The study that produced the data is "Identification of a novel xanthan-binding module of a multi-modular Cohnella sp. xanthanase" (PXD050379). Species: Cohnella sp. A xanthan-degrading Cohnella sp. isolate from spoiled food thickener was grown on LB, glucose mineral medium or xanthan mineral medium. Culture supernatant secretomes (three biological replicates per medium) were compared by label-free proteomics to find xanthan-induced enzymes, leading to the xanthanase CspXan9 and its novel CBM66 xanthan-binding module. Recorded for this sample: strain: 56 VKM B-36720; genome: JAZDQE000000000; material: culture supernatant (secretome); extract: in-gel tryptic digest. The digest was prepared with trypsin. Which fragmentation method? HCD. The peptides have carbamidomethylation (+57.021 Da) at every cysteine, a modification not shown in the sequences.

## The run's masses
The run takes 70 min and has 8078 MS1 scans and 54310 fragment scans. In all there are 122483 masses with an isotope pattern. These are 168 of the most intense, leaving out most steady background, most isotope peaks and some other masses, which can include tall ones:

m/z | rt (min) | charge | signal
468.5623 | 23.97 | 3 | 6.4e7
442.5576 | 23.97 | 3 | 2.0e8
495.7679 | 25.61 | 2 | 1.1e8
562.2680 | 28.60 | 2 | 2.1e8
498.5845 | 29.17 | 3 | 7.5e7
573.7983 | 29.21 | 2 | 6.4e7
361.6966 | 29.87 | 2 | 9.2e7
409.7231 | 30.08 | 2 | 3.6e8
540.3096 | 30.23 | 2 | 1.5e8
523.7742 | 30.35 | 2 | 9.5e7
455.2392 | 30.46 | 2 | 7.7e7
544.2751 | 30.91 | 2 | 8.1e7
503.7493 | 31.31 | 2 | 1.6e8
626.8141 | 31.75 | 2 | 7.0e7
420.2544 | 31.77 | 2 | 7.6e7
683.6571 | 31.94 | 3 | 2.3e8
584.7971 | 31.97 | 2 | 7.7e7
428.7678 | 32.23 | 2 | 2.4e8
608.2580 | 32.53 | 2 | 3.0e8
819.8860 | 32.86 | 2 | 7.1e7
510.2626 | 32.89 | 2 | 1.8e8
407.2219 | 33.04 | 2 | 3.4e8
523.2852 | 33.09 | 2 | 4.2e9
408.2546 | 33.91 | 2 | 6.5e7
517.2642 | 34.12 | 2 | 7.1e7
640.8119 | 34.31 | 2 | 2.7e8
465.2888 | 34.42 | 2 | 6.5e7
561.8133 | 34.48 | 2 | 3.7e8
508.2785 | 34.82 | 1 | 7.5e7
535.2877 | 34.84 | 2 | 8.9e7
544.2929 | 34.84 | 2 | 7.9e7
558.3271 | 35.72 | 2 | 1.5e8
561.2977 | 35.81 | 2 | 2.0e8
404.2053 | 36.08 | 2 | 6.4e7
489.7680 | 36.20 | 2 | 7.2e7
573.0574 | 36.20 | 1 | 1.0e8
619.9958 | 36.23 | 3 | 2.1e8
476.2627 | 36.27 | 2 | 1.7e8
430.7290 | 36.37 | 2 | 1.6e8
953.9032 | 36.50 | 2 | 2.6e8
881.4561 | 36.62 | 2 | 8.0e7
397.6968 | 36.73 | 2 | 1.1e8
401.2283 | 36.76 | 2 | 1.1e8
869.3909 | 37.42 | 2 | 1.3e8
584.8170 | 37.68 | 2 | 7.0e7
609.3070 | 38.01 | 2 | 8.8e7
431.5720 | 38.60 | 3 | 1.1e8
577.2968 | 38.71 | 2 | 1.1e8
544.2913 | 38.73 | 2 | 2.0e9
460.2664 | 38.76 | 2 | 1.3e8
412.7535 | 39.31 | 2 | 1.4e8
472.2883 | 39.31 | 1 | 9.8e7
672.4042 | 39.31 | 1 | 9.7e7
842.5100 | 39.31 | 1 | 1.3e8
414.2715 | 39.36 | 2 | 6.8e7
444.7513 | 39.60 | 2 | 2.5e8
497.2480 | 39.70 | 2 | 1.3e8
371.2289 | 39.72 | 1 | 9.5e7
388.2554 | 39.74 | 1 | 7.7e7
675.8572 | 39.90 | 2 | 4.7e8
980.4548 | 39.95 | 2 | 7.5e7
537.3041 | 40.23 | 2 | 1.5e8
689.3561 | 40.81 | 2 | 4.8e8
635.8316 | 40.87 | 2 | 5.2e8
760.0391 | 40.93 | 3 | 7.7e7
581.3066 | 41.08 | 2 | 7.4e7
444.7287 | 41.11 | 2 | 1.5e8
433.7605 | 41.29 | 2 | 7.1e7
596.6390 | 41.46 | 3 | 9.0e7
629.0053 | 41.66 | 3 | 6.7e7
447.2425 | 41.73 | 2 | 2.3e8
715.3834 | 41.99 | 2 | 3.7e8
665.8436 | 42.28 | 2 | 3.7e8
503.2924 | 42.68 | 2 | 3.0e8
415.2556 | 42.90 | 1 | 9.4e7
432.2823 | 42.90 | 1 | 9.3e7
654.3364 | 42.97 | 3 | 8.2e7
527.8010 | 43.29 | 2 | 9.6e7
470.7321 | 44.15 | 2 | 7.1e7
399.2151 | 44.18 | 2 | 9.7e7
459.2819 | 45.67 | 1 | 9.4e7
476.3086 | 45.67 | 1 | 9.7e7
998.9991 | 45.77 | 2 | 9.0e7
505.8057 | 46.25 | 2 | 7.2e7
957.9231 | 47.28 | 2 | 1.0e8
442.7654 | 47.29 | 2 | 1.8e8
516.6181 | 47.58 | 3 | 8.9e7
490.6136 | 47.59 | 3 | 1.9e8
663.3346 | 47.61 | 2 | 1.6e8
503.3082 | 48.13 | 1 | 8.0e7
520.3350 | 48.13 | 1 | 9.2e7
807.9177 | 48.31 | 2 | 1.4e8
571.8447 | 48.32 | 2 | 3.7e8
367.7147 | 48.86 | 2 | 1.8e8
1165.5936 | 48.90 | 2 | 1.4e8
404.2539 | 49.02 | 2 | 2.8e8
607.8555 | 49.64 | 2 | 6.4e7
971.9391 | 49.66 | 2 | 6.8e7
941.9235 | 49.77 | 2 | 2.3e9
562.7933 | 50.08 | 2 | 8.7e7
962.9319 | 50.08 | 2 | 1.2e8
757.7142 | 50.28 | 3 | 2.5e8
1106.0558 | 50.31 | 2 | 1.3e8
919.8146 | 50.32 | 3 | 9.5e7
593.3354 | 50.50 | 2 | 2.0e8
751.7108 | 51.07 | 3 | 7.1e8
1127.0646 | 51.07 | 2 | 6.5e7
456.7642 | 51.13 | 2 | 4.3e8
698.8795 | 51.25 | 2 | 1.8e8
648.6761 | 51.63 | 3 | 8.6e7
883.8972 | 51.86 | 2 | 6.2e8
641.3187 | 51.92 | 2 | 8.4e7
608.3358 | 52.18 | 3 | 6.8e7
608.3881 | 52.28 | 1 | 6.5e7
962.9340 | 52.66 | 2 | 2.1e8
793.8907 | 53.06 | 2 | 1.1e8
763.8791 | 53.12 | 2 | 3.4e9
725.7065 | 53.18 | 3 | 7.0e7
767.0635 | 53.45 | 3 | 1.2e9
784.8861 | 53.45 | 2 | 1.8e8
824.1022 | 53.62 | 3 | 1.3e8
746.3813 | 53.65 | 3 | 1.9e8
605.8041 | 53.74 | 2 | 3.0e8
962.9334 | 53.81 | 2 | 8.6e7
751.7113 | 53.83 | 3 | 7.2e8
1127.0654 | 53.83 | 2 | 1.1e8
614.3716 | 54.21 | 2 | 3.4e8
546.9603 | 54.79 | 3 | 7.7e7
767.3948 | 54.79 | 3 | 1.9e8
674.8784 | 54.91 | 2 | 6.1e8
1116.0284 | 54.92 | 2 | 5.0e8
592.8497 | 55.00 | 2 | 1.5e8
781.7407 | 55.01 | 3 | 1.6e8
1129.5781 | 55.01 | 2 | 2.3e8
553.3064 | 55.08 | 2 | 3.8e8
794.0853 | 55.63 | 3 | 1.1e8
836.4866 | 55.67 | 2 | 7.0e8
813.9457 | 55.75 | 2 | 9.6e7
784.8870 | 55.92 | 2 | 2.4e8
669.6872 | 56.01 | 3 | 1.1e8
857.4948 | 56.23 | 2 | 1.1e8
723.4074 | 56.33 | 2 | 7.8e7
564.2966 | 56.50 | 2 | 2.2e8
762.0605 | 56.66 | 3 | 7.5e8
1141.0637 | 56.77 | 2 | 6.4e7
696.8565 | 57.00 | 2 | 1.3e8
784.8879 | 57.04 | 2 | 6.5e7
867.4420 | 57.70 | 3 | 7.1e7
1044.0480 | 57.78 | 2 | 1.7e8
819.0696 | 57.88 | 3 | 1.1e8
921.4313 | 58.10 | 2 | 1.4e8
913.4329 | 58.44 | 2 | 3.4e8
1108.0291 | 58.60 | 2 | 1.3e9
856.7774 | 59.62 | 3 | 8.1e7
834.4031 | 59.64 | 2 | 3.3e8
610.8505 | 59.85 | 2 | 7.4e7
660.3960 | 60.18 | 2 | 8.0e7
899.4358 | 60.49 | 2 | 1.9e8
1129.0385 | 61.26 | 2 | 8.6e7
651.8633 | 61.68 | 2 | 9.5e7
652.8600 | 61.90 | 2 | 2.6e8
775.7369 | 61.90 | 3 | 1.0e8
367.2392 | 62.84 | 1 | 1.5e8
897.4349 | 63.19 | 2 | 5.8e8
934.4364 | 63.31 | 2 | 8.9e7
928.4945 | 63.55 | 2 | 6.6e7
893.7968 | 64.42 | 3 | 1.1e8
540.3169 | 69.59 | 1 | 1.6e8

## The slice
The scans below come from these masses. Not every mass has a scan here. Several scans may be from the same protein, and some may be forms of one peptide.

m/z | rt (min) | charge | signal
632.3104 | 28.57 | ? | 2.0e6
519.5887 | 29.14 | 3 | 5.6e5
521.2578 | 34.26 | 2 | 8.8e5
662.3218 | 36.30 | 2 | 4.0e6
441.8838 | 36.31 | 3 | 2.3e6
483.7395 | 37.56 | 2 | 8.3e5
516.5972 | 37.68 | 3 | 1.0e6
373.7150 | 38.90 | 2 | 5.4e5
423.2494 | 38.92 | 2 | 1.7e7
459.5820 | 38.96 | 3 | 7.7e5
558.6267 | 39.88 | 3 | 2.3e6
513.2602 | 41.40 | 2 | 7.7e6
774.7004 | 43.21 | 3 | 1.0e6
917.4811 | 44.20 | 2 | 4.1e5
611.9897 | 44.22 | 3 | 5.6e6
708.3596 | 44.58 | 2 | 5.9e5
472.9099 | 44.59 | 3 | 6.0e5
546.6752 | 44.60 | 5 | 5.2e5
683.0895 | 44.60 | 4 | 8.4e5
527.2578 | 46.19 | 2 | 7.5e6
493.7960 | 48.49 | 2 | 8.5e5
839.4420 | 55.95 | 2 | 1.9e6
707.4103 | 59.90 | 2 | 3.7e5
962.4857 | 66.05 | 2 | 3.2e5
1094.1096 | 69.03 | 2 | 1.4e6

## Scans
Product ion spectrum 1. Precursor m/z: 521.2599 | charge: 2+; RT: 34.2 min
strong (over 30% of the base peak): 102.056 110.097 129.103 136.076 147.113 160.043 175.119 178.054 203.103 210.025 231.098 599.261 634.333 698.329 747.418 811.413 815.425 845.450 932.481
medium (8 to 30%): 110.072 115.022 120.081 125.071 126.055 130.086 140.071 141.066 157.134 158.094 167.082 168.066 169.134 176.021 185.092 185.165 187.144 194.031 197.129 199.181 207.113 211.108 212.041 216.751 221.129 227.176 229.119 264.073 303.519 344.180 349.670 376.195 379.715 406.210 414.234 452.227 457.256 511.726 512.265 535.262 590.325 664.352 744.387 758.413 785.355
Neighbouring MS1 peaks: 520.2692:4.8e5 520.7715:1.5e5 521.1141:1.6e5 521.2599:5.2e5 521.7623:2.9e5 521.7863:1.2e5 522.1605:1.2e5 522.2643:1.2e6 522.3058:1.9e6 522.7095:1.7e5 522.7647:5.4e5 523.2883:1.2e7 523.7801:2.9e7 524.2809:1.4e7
Fragment annotation:
* 175.119 = y1 +R
* 452.227 = y3 +NY
* 599.261 = y4 +M[Oxidation]
* 698.329 = y5 +V
* 349.670 = y5++
* 811.413 = y6 +L
* 406.210 = y6++
* 231.098 = b2 +TE
* 344.180 = b3 +L
* 158.094 = y1-NH3
* 535.262 = y4-CH4SO
* 634.333 = y5-CH4SO
* 747.418 = y6-CH4SO
* 203.103 = a2
* 102.056 = imm E
* 136.076 = imm Y
Candidate sequences:
#1 TELVM[Oxidation]NYR, 99%

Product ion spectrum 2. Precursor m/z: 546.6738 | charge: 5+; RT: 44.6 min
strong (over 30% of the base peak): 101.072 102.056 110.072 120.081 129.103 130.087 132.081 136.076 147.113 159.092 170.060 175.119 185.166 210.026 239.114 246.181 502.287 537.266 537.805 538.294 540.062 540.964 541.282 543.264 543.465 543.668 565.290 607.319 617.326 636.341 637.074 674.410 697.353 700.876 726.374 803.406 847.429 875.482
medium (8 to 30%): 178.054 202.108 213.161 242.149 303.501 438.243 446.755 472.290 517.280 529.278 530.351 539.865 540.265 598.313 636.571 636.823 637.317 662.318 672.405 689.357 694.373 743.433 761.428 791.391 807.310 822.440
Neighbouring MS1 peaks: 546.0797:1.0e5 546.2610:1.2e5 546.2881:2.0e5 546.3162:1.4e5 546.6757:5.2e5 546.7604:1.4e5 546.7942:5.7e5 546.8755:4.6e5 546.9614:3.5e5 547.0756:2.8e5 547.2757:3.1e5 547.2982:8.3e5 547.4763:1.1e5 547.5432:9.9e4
Fragment annotation:
* 147.113 = y1 +K
* 246.181 = y2 +V
* 617.326 = y6
* 803.406 = y7 +W
* 662.318 = y11++
* 726.374 = y12++ +K
* 847.429 = y14++ +LE
* 565.290 = y14+++
* 598.313 = y15+++ +V
* 129.103 = y1-H2O
* 130.087 = y1-NH3
* 807.310 = b6-NH3
* 543.264 = parent-NH3^5
* 101.072 = imm Q
* 102.056 = imm E
* 110.072 = imm H
* 136.076 = imm Y
* 159.092 = imm W
* 543.465 = parent-NH3^5 isotope
* 543.668 = parent-NH3^5 2nd isotope
Candidate sequences:
#1 WDHEQQLVLEKNDKYWDAANVK, 90%

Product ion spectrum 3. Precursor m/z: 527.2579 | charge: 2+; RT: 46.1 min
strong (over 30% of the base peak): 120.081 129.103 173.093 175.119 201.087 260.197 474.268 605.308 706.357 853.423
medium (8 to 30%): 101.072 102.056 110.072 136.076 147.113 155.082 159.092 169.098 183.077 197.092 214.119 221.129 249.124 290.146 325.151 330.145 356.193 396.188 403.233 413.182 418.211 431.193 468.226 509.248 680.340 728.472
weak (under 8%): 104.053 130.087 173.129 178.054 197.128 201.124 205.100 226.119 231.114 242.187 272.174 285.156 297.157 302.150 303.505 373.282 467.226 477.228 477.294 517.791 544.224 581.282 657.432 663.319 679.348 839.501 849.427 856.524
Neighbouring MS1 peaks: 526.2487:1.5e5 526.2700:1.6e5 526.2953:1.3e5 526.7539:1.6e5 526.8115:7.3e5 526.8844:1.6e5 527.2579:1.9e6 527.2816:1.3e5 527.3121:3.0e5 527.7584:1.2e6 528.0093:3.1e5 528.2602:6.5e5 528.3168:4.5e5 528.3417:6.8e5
Fragment annotation:
* 175.119 = y1 +R
* 290.146 = y2 +D
* 403.233 = y3 +I
* 474.268 = y4 +A
* 605.308 = y5 +M
* 706.357 = y6 +T
* 853.423 = y7 +F
* 201.087 = b2 +Q[Deamidated]A
* 418.211 = y7-H2O++
* 183.077 = b2-H2O
* 330.145 = b3-H2O
* 431.193 = b4-H2O
* 102.056 = a1
* 173.093 = a2
* 221.129 = internal FT-CO
* 231.114 = internal FT-H2O
* 249.124 = internal FT
* 104.053 = imm M
* 120.081 = imm F
Candidate sequences:
#1 Q[Deamidated]AFTMAIDR, 99%

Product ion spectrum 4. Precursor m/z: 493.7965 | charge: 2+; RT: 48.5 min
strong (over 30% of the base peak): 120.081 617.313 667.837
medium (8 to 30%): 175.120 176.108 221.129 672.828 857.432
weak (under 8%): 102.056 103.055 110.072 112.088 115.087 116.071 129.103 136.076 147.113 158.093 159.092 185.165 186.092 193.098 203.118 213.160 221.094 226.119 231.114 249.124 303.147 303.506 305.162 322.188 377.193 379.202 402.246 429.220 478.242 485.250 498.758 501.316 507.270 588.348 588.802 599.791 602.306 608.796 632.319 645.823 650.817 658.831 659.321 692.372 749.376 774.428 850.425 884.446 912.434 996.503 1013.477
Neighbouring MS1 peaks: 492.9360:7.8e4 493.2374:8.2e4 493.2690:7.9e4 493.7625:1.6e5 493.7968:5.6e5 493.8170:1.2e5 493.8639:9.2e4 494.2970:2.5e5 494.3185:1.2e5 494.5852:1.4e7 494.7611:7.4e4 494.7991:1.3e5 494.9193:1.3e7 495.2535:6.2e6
Fragment annotation:
* 175.120 = y1 +R
* 402.246 = y3 +VQ
* 501.316 = y4 +V
* 588.348 = y5 +S
* 774.428 = y6 +W
* 213.160 = b2 +LV
* 158.093 = y1-NH3
* 379.202 = y6-NH3++
* 185.165 = a2
* 112.088 = imm R-NH3
* 159.092 = imm W
Candidate sequences:
#1 LVWSVVQR, 90%

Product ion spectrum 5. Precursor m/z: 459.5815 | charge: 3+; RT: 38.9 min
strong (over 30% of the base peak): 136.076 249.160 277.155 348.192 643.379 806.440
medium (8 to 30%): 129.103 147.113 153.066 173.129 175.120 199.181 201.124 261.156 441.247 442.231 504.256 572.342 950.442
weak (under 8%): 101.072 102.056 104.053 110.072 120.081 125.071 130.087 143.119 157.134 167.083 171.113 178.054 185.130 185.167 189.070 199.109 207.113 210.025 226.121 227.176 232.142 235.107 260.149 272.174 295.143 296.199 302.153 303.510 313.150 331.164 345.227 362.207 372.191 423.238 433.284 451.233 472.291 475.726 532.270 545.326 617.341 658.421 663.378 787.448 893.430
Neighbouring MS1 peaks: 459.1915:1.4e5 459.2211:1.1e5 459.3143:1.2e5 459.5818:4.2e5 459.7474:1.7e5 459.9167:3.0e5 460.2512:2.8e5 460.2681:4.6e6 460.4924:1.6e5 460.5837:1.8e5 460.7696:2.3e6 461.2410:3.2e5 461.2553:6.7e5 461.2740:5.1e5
Fragment annotation:
* 147.113 = y1 +K
* 433.284 = y4 +TGK
* 663.378 = y6 +TE
* 893.430 = y8 +DD
* 950.442 = y9 +G
* 475.726 = y9++
* 532.270 = y10++ +I
* 201.124 = b2 +LS
* 129.103 = y1-H2O
* 130.087 = y1-NH3
* 296.199 = b3-H2O
* 173.129 = a2
* 102.056 = imm E
Candidate sequences:
#1 LSIIGDDTETGKK, 90%

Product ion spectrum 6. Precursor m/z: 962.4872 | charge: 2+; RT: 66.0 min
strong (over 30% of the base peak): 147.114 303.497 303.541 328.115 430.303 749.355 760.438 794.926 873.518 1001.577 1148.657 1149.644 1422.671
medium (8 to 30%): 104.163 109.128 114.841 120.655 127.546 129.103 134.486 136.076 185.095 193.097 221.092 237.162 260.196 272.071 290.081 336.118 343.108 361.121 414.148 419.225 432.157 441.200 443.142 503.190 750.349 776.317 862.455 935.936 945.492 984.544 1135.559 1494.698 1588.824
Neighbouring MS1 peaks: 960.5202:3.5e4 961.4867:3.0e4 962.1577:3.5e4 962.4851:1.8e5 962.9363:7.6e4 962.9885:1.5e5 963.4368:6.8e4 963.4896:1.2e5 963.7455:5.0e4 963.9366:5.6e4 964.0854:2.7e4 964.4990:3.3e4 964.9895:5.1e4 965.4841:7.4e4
Fragment annotation:
* 147.114 = y1 +K
* 260.196 = y2 +L
* 430.303 = y4 +GL
* 760.438 = y7 +GCI
* 873.518 = y8 +I
* 1001.577 = y9 +Q
* 1148.657 = y10 +F
* 1588.824 = y14
* 794.926 = y14++
* 221.092 = b2 +GY
* 336.118 = b3 +D
* 776.317 = b7
* 129.103 = y1-H2O
* 984.544 = y9-NH3
* 193.097 = a2
* 328.115 = internal DPD
* 441.200 = internal PDDL
* 443.142 = internal DPDD
* 136.076 = imm Y
Candidate sequences:
#1 GYDPDDLFQIGCIGLLK, 99%

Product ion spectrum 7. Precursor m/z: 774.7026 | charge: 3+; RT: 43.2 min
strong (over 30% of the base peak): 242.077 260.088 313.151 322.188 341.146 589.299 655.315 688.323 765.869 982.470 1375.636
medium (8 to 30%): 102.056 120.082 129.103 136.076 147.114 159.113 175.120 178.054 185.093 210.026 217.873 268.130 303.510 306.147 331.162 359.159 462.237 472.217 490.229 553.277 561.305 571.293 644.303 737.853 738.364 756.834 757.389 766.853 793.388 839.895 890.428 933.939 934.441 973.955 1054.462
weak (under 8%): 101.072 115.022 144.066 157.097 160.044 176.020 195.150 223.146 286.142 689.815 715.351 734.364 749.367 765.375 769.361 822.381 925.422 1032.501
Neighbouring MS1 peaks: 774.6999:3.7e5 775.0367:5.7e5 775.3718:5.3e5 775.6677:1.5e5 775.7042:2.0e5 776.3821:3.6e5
Fragment annotation:
* 175.120 = y1 +R
* 322.188 = y2 +F
* 793.388 = y7
* 1375.636 = y13
* 688.323 = y13++
* 737.853 = y14++ +V
* 839.895 = y16++ +GF
* 890.428 = y17++ +T
* 933.939 = y18++ +S
* 982.470 = y19++ +P
* 260.088 = b3 +N[Deamidated]GS
* 359.159 = b4 +V
* 925.422 = y18-NH3++
* 973.955 = y19-NH3++
* 242.077 = b3-H2O
* 341.146 = b4-H2O
* 934.441 = b20-H2O++
* 331.162 = a4
* 157.097 = internal PS-CO
* 185.093 = internal PS
* 268.130 = internal PST-H2O
* 286.142 = internal PST
* 306.147 = internal TGF
* 490.229 = internal PSTGF
* 589.299 = internal PSTGFV
* 101.072 = imm Q
* 120.082 = imm F
Candidate sequences:
#1 N[Deamidated]GSVPSTGFVPAGNQDGNGKDFR, 85%

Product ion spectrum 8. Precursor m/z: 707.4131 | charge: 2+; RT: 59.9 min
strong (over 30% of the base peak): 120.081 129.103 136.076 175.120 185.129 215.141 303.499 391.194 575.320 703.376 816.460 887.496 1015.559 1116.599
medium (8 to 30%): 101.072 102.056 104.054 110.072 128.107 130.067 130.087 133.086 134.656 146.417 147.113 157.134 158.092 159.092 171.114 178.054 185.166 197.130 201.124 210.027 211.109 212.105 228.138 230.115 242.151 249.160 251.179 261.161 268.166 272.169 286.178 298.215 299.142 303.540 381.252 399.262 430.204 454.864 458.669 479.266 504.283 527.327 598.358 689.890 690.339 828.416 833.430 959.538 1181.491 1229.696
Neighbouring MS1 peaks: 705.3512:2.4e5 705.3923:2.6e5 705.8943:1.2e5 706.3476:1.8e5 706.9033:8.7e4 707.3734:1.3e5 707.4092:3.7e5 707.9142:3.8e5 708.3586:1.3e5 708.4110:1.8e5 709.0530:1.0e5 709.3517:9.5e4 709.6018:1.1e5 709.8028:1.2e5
Fragment annotation:
* 175.120 = y1 +R
* 391.194 = y3 +SE
* 504.283 = y4 +L
* 575.320 = y5 +A
* 703.376 = y6 +Q
* 816.460 = y7 +I
* 887.496 = y8 +A
* 1015.559 = y9 +Q
* 1116.599 = y10 +T
* 1229.696 = y11 +L
* 185.129 = b2 +LA
* 298.215 = b3 +L
* 399.262 = b4 +T
* 527.327 = b5 +Q
* 598.358 = b6 +A
* 158.092 = y1-NH3
* 381.252 = b4-H2O
* 157.134 = a2
* 197.130 = internal LT-H2O
* 201.124 = internal LS
* 212.105 = internal TQ-H2O
* 215.141 = internal LT
* 230.115 = internal TQ
* 242.151 = internal IQ
* 268.166 = internal ALT-H2O
* 286.178 = internal ALT
* 101.072 = imm Q
* 102.056 = imm E
Candidate sequences:
#1 LALTQAIQALSER, 99%

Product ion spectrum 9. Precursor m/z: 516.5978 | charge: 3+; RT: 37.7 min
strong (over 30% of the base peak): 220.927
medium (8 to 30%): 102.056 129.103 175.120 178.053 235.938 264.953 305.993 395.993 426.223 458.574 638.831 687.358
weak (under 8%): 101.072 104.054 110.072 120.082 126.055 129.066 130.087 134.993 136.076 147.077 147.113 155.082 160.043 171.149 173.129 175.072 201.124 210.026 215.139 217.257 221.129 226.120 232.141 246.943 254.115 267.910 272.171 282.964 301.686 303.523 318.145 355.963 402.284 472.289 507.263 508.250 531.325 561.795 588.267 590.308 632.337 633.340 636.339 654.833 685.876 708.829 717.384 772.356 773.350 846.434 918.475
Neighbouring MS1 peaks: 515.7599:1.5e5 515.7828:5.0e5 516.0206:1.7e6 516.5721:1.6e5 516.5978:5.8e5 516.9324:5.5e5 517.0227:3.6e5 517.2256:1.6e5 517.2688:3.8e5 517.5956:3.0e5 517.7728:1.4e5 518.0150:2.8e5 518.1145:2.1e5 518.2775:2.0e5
Fragment annotation:
* 175.120 = y1 +R
* 402.284 = y3 +VK
* 531.325 = y4 +E
* 301.686 = y5++ +A
* 846.434 = y7 +ED
* 561.795 = y9++ +YL
* 590.308 = y10++ +G
* 638.831 = y11++ +P
* 426.223 = y11+++
* 687.358 = y12++ +P
* 458.574 = y12+++
* 175.072 = b2 +SS
* 254.115 = b3-H2O
* 147.077 = a2
* 318.145 = internal PGY
* 102.056 = imm E
* 136.076 = imm Y
Candidate sequences:
#1 SSPPGYLEDAEVKR, 99%

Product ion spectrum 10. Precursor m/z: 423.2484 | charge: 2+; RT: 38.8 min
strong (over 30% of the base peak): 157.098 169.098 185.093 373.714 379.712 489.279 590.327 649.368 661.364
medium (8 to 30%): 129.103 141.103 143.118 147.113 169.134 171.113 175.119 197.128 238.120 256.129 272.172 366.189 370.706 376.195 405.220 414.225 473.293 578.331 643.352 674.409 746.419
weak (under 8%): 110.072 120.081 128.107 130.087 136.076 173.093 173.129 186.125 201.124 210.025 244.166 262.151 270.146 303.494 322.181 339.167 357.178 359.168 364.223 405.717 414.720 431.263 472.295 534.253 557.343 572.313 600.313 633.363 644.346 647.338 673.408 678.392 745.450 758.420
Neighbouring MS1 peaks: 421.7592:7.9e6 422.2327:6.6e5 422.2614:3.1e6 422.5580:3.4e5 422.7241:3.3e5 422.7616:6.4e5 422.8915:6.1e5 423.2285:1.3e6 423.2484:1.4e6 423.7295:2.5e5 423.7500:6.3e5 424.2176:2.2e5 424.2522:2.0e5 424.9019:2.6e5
Fragment annotation:
* 147.113 = y1 +K
* 431.263 = y4 +ANV
* 578.331 = y5 +F
* 649.368 = y6 +A
* 746.419 = y7 +P
* 373.714 = y7++
* 197.128 = b2 +VP
* 600.313 = b6
* 129.103 = y1-H2O
* 130.087 = y1-NH3
* 169.134 = a2
* 120.081 = imm F
Candidate sequences:
#1 VPAFANVK, 99%

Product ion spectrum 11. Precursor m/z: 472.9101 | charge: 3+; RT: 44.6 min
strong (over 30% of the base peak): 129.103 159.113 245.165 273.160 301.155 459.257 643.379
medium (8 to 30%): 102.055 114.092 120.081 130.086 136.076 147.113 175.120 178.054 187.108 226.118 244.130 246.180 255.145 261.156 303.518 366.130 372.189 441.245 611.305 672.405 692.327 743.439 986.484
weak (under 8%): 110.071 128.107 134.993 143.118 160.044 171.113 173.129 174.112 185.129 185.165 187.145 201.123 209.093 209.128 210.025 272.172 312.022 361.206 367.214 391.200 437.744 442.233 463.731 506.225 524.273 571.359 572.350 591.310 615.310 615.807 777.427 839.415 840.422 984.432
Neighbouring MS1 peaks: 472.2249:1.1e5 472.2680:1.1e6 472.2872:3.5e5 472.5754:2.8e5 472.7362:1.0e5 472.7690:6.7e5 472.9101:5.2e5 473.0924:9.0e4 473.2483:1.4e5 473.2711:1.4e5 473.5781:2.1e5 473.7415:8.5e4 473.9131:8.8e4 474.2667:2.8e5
Fragment annotation:
* 147.113 = y1 +K
* 246.180 = y2 +V
* 361.206 = y3 +D
* 524.273 = y4 +Y
* 611.305 = y5 +S
* 839.415 = y7 +DL
* 986.484 = y8 +F
* 615.310 = y10++ +DK
* 187.108 = b2 +SV
* 692.327 = b6
* 129.103 = y1-H2O
* 130.086 = y1-NH3
* 159.113 = a2
* 366.130 = internal SYD
* 391.200 = internal DKF
* 506.225 = internal DKFD
* 120.081 = imm F
* 136.076 = imm Y
* 615.807 = y10++ isotope
* 840.422 = y7 isotope
Candidate sequences:
#1 SVDKFDLSYDVK with an M+1 precursor, 99%

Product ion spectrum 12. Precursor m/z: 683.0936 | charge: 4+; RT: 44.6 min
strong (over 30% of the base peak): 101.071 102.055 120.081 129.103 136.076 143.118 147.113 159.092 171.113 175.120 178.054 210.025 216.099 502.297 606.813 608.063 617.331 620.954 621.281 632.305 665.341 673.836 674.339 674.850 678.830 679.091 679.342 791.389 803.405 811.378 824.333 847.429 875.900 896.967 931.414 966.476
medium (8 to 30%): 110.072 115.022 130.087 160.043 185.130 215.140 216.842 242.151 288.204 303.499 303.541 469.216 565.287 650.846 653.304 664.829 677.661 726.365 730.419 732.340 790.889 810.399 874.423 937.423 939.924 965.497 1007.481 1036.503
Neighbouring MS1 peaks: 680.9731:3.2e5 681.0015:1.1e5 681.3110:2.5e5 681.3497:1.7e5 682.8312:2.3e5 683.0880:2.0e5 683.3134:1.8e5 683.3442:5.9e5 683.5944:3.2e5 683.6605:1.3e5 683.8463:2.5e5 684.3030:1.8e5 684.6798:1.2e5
The same neutral mass as scan 2, at another charge and at about the same time. Shared peaks include that scan's y1, y6, y7, y12++, y14++ and y14+++.
Fragment annotation:
* 147.113 = y1 +K
* 502.297 = y5
* 617.331 = y6 +D
* 803.405 = y7 +W
* 966.476 = y8 +Y
* 726.365 = y12++
* 790.889 = y13++ +E
* 847.429 = y14++ +L
* 565.287 = y14+++
* 896.967 = y15++ +V
* 824.333 = b6
* 937.423 = b7 +L
* 469.216 = b7++
* 1036.503 = b8 +V
* 129.103 = y1-H2O
* 130.087 = y1-NH3
* 653.304 = y11-H2O++
* 678.830 = parent-NH3++++
* 101.071 = imm Q
* 102.055 = imm E
* 110.072 = imm H
* 136.076 = imm Y
* 159.092 = imm W
* 791.389 = y13++ isotope
Candidate sequences:
#1 WDHEQQLVLEKNDKYWDAANVK, 90%

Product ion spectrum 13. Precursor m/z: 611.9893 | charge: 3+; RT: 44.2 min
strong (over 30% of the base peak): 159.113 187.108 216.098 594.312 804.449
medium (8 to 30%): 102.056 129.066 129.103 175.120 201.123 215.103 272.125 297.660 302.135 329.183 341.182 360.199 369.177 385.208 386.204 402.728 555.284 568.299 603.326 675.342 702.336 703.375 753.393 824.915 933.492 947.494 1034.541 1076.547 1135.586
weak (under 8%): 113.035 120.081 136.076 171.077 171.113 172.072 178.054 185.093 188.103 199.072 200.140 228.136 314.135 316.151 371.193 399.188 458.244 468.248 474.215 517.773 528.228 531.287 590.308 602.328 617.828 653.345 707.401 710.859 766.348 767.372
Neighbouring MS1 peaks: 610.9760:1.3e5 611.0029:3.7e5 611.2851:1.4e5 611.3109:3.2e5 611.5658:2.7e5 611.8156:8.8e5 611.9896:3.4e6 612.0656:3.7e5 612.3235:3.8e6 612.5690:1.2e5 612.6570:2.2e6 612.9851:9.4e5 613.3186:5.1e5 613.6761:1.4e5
Fragment annotation:
* 175.120 = y1 +R
* 360.199 = y3 +AN
* 594.312 = y5 +PH
* 297.660 = y5++
* 707.401 = y6 +L
* 804.449 = y7 +P
* 402.728 = y7++
* 933.492 = y8 +E
* 1034.541 = y9 +T
* 517.773 = y9++
* 1135.586 = y10 +T
* 568.299 = y10++
* 617.828 = y11++ +V
* 675.342 = y12++ +D
* 753.393 = y14++ +GV
* 216.098 = b2 +TN
* 329.183 = b3 +L
* 386.204 = b4 +G
* 458.244 = y8-H2O++
* 199.072 = b2-NH3
* 369.177 = b4-NH3
* 468.248 = b5-NH3
* 188.103 = a2
* 171.113 = internal LG
* 187.108 = internal VD-CO
* 200.140 = internal NL-CO
* 201.123 = internal VT
* 215.103 = internal VD
* 228.136 = internal NL
* 272.125 = internal GVD
* 316.151 = internal DVT
* 371.193 = internal GVDV
* 385.208 = internal LGVD
* 102.056 = imm E
Candidate sequences:
#1 TNLGVDVTTEPLPHANR, 99%

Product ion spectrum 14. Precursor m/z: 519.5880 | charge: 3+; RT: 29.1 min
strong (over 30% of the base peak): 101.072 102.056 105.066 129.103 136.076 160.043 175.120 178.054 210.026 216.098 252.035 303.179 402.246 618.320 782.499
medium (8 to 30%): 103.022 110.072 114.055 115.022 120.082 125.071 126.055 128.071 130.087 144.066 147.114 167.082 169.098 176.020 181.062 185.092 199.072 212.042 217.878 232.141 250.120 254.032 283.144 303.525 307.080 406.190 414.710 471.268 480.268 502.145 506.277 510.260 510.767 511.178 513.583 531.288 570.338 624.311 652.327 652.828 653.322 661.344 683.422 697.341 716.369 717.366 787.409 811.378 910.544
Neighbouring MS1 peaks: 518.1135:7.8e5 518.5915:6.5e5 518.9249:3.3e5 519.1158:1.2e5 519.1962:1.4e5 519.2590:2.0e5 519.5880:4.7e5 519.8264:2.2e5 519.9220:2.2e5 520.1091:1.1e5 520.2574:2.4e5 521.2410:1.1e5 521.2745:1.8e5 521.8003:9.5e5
Fragment annotation:
* 175.120 = y1 +R
* 232.141 = y2 +G
* 303.179 = y3 +A
* 402.246 = y4 +V
* 531.288 = y5 +E
* 618.320 = y6 +S
* 697.341 = y12++
* 811.378 = b6
* 406.190 = b6++
* 283.144 = a2
* 513.583 = parent-H2O+++
* 101.072 = imm Q
* 102.056 = imm E
* 120.082 = imm F
* 136.076 = imm Y
Candidate sequences:
#1 YFRDQTQSEVAGR, 99%

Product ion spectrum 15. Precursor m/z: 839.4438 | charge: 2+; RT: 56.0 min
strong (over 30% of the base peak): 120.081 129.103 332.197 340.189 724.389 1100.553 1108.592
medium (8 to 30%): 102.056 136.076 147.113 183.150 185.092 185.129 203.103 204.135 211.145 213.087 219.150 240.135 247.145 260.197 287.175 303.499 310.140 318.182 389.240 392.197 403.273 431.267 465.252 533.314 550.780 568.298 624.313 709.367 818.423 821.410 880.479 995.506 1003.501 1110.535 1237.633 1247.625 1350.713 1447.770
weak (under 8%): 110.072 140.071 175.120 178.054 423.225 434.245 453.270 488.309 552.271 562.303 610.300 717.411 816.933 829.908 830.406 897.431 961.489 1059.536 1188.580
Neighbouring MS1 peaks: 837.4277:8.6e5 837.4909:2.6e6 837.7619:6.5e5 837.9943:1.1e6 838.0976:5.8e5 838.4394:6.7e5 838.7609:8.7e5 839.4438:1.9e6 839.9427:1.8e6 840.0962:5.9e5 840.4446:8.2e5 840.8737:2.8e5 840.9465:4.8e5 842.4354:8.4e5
Fragment annotation:
* 147.113 = y1 +K
* 204.135 = y2 +G
* 392.197 = y4 +GM
* 562.303 = y6 +AV
* 818.423 = y9 +GAQ
* 1003.501 = y11 +GQ
* 1100.553 = y12 +P
* 550.780 = y12++
* 1247.625 = y13 +F
* 624.313 = y13++
* 185.129 = b2 +IA
* 332.197 = b3 +F
* 431.267 = b4 +V
* 129.103 = y1-H2O
* 403.273 = a4
* 318.182 = internal AFV
* 465.252 = internal AFVF
* 120.081 = imm F
Candidate sequences:
#1 IAFVFPGQGAQAVGMGK, 99%
Further peaks fit a co-eluting peptide: ETPLELDYTQVEKI (2+, m/z 839.43): y2 260.197, y3 389.240, y4 488.309, y7 880.479, y8 995.506, y9 1108.592, y10 1237.633, y11 1350.713, y12 1447.770

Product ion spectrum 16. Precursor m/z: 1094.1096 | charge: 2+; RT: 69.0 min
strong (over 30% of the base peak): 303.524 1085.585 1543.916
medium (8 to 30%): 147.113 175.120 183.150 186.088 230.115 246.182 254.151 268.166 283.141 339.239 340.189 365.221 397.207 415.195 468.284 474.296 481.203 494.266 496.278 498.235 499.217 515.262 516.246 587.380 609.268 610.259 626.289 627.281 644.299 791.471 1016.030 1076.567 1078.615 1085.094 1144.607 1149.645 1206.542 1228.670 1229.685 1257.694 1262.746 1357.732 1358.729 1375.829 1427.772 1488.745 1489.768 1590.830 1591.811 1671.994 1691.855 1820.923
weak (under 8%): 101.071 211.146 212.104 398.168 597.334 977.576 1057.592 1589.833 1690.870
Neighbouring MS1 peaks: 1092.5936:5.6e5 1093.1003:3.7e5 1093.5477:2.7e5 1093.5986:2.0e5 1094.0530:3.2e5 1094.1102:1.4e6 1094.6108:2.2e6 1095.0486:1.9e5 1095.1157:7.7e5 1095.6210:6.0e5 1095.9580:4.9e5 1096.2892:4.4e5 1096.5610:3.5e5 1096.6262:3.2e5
Fragment annotation:
* 147.113 = y1 +K
* 365.221 = y3 +AF
* 494.266 = y4 +E
* 791.471 = y7 +ALL
* 977.576 = y9 +SV
* 1078.615 = y10 +T
* 1149.645 = y11 +A
* 1262.746 = y12 +L
* 1375.829 = y13 +L
* 1543.916 = y15 +PA
* 1671.994 = y16 +Q
* 230.115 = b2 +QT
* 415.195 = b4 +AN
* 516.246 = b5 +T
* 644.299 = b6 +Q
* 212.104 = b2-H2O
* 283.141 = b3-H2O
* 398.168 = b4-NH3
* 498.235 = b5-H2O
* 499.217 = b5-NH3
* 626.289 = b6-H2O
* 627.281 = b6-NH3
* 101.071 = a1
* 1085.094 = parent-H2O++
* 1085.585 = parent-NH3++
* 186.088 = internal AN
Candidate sequences:
#1 QTANTQPALLATSVALLEAFK, 99%

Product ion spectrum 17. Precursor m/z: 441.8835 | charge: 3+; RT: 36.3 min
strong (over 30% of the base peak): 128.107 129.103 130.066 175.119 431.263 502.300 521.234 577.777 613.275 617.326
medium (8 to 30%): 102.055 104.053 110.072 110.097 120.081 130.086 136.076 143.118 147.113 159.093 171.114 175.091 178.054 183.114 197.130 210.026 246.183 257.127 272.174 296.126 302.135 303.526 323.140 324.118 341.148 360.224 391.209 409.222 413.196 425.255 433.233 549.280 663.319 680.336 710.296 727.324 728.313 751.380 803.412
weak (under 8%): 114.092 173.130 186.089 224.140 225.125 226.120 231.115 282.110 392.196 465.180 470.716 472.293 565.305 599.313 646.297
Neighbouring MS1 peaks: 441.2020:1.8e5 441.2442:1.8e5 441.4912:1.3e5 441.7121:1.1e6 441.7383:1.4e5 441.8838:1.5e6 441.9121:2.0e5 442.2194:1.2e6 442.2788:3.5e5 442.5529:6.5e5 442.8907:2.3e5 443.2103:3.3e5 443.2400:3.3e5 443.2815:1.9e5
Against scan 2, the neutral mass is about 1405.70 Da lighter. The peaks in common include that scan's y1, y2, y6 and y7.
Fragment annotation:
* 147.113 = y1 +K
* 246.183 = y2 +V
* 360.224 = y3 +N
* 431.263 = y4 +A
* 502.300 = y5 +A
* 617.326 = y6 +D
* 803.412 = y7 +W
* 521.234 = b4
* 129.103 = y1-H2O
* 130.086 = y1-NH3
* 599.313 = y6-H2O
* 341.148 = b3-NH3
* 257.127 = internal AAN
* 465.180 = internal YWD
* 136.076 = imm Y
* 159.093 = imm W
Candidate sequences:
#1 NDKYWDAANVK, 99%

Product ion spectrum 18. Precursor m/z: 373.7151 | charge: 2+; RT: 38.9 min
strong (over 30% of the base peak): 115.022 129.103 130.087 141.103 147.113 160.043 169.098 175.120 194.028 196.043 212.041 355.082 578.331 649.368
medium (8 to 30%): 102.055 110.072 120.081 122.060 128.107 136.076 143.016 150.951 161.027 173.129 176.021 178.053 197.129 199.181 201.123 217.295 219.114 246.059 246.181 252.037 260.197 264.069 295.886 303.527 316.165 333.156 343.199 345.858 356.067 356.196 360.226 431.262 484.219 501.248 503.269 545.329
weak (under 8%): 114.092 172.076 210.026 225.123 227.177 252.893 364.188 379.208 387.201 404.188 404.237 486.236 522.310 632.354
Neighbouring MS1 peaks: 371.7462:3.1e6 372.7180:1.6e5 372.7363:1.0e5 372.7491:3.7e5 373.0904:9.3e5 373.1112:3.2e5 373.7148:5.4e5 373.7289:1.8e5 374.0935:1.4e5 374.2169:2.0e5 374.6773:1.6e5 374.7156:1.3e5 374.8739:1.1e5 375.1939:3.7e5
Against scan 10, the neutral mass is about 99.07 Da lighter. The two peak together, so the shorter may have broken off the longer in the ion source. The peaks in common include scan 10's y1, y4, y5 and y6. Moved by the same mass: scan 10's b6 to 501.248 (b5 here).
Fragment annotation:
* 147.113 = y1 +K
* 246.181 = y2 +V
* 360.226 = y3 +N
* 431.262 = y4 +A
* 578.331 = y5 +F
* 649.368 = y6 +A
* 169.098 = b2 +PA
* 316.165 = b3 +F
* 387.201 = b4 +A
* 501.248 = b5 +N
* 129.103 = y1-H2O
* 130.087 = y1-NH3
* 343.199 = y3-NH3
* 484.219 = b5-NH3
* 141.103 = a2
* 333.156 = internal FAN
* 120.081 = imm F
Candidate sequences:
#1 PAFANVK, 99%

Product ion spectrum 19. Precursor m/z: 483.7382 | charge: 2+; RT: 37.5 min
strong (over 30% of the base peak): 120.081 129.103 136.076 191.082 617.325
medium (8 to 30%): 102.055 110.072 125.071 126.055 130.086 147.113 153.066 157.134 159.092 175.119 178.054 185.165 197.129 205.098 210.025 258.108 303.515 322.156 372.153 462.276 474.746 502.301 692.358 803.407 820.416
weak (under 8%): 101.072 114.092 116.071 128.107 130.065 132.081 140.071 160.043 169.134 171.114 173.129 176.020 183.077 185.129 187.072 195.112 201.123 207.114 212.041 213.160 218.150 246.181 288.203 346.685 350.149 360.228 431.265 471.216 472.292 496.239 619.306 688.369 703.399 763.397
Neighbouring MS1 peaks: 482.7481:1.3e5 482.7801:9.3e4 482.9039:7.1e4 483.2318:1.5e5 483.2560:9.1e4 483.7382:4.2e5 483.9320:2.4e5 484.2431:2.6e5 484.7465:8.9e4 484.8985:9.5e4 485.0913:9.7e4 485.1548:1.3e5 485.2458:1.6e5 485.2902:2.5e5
Compared with scan 17, the neutral mass is about 357.17 Da lighter. The peaks in common include that scan's y1, y2, y3, y4, y5, y6 and y7.
Fragment annotation:
* 147.113 = y1 +K
* 246.181 = y2 +V
* 360.228 = y3 +N
* 431.265 = y4 +A
* 502.301 = y5 +A
* 617.325 = y6 +D
* 803.407 = y7 +W
* 350.149 = b2 +YW
* 129.103 = y1-H2O
* 130.086 = y1-NH3
* 322.156 = a2
* 258.108 = internal DAA
* 372.153 = internal DAAN
* 136.076 = imm Y
* 159.092 = imm W
Candidate sequences:
#1 YWDAANVK, 99%

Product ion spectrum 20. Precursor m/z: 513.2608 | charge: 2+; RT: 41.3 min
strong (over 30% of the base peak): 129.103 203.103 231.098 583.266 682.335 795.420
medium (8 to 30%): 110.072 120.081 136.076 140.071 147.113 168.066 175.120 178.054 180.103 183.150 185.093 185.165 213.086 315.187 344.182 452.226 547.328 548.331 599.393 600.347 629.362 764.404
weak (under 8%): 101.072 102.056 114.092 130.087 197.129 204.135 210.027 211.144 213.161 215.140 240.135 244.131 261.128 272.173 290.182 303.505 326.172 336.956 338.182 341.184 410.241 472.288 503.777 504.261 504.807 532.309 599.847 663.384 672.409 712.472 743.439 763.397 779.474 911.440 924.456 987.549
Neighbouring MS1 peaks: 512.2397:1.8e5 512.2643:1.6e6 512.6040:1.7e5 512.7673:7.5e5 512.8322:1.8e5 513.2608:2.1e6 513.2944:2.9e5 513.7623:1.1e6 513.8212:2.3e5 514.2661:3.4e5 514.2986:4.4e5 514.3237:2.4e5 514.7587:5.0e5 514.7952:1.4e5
Relative to scan 1, this peptide measures about 16.00 Da lighter. Recurring here: that scan's b2, b3, y1 and y3. Moved by the same mass: scan 1's y4 to 583.266, y5 to 682.335, y6 to 795.420.
Fragment annotation:
* 175.120 = y1 +R
* 338.182 = y2 +Y
* 452.226 = y3 +N
* 583.266 = y4 +M
* 682.335 = y5 +V
* 795.420 = y6 +L
* 924.456 = y7 +E
* 231.098 = b2 +TE
* 344.182 = b3 +L
* 213.086 = b2-H2O
* 326.172 = b3-H2O
* 203.103 = a2
* 185.165 = internal LV-CO
* 213.161 = internal LV
* 102.056 = imm E
* 136.076 = imm Y
Candidate sequences:
#1 TELVMNYR, 99%

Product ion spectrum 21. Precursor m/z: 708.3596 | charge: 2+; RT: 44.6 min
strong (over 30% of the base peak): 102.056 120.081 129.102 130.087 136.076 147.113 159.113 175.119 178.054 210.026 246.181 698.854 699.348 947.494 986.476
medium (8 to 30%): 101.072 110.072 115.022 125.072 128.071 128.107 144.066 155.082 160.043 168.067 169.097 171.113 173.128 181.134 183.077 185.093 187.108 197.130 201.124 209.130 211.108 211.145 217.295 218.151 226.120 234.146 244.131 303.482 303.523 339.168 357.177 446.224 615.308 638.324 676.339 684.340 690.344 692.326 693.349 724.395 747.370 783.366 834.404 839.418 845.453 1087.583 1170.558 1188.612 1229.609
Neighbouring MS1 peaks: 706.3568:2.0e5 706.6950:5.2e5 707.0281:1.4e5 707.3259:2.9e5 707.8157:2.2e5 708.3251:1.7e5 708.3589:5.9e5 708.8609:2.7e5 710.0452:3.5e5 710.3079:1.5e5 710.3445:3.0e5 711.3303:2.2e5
Fragment annotation:
* 147.113 = y1 +K
* 246.181 = y2 +V
* 724.395 = y6
* 839.418 = y7 +D
* 1229.609 = y10 +DKF
* 615.308 = y10++
* 187.108 = b2 +SV
* 692.326 = b6
* 129.102 = y1-H2O
* 130.087 = y1-NH3
* 169.097 = b2-H2O
* 159.113 = a2
* 699.348 = parent-H2O++
* 120.081 = imm F
* 136.076 = imm Y
Candidate sequences:
#1 SVDKFDLSYDVK, 99%

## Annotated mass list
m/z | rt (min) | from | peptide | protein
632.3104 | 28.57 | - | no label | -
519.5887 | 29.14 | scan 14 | YFRDQTQSEVAGR | sigF
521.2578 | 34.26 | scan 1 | TELVM[Oxidation]NYR | Peptide ABC transporter substrate-binding protein (A0ABT6TL90)
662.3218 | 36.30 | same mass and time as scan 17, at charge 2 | NDKYWDAANVK | Peptide ABC transporter substrate-binding protein (A0ABT6TL90)
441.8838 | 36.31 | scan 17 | NDKYWDAANVK | Peptide ABC transporter substrate-binding protein (A0ABT6TL90)
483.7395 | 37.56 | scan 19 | YWDAANVK | Peptide ABC transporter substrate-binding protein (A0ABT6TL90)
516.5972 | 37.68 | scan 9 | SSPPGYLEDAEVKR | sigF
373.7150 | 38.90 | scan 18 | PAFANVK | Peptide ABC transporter substrate-binding protein (A0ABT6TL90)
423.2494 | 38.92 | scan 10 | VPAFANVK | Peptide ABC transporter substrate-binding protein (A0ABT6TL90)
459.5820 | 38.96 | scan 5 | LSIIGDDTETGKK | Peptide ABC transporter substrate-binding protein (A0ABT6TL90)
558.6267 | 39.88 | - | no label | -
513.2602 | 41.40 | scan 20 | TELVMNYR | Peptide ABC transporter substrate-binding protein (A0ABT6TL90)
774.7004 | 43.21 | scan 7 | N[Deamidated]GSVPSTGFVPAGNQDGNGKDFR | Peptide ABC transporter substrate-binding protein (A0ABT6TL90)
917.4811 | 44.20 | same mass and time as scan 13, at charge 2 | TNLGVDVTTEPLPHANR | Peptide ABC transporter substrate-binding protein (A0ABT6TL90)
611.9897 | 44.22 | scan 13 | TNLGVDVTTEPLPHANR | Peptide ABC transporter substrate-binding protein (A0ABT6TL90)
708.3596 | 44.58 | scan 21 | SVDKFDLSYDVK | a variant or close relative of sigF
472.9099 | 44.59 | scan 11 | SVDKFDLSYDVK with an M+1 precursor | a variant or close relative of sigF
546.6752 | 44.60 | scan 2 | WDHEQQLVLEKNDKYWDAANVK | Peptide ABC transporter substrate-binding protein (A0ABT6TL90)
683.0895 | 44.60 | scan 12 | WDHEQQLVLEKNDKYWDAANVK | Peptide ABC transporter substrate-binding protein (A0ABT6TL90)
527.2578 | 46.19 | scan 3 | Q[Deamidated]AFTMAIDR | Peptide ABC transporter substrate-binding protein (A0ABT6TL90)
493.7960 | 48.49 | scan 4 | LVWSVVQR | sigF
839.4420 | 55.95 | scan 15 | IAFVFPGQGAQAVGMGK | fabD
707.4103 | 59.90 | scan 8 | LALTQAIQALSER | sigF
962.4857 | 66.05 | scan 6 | GYDPDDLFQIGCIGLLK | sigF
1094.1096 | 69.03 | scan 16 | QTANTQPALLATSVALLEAFK | fabD

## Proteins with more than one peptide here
- Scans 1, 2, 3, 5, 7, 10, 12, 13, 17, 18, 19 and 20: 10 peptides of Peptide ABC transporter substrate-binding protein (KB449_21935, A0ABT6TL90, Cohnella hashimotonis). These scans cover residues 55-62, 245-266, 327-334, 337-345, 355-377, 410-422 and 433-449 of its 565 residues.
- Scans 4, 6, 8, 9, 11, 14 and 21: 6 peptides of RNA polymerase sigma factor (sigF, A0ABT6TF10, Cohnella hashimotonis) or of its close relatives.
- Scans 15 and 16: 2 peptides of Malonyl CoA-acyl carrier protein transacylase (fabD, A0ABT6THT6, Cohnella hashimotonis). These scans cover residues 4-20 and 58-78 of its 309 residues.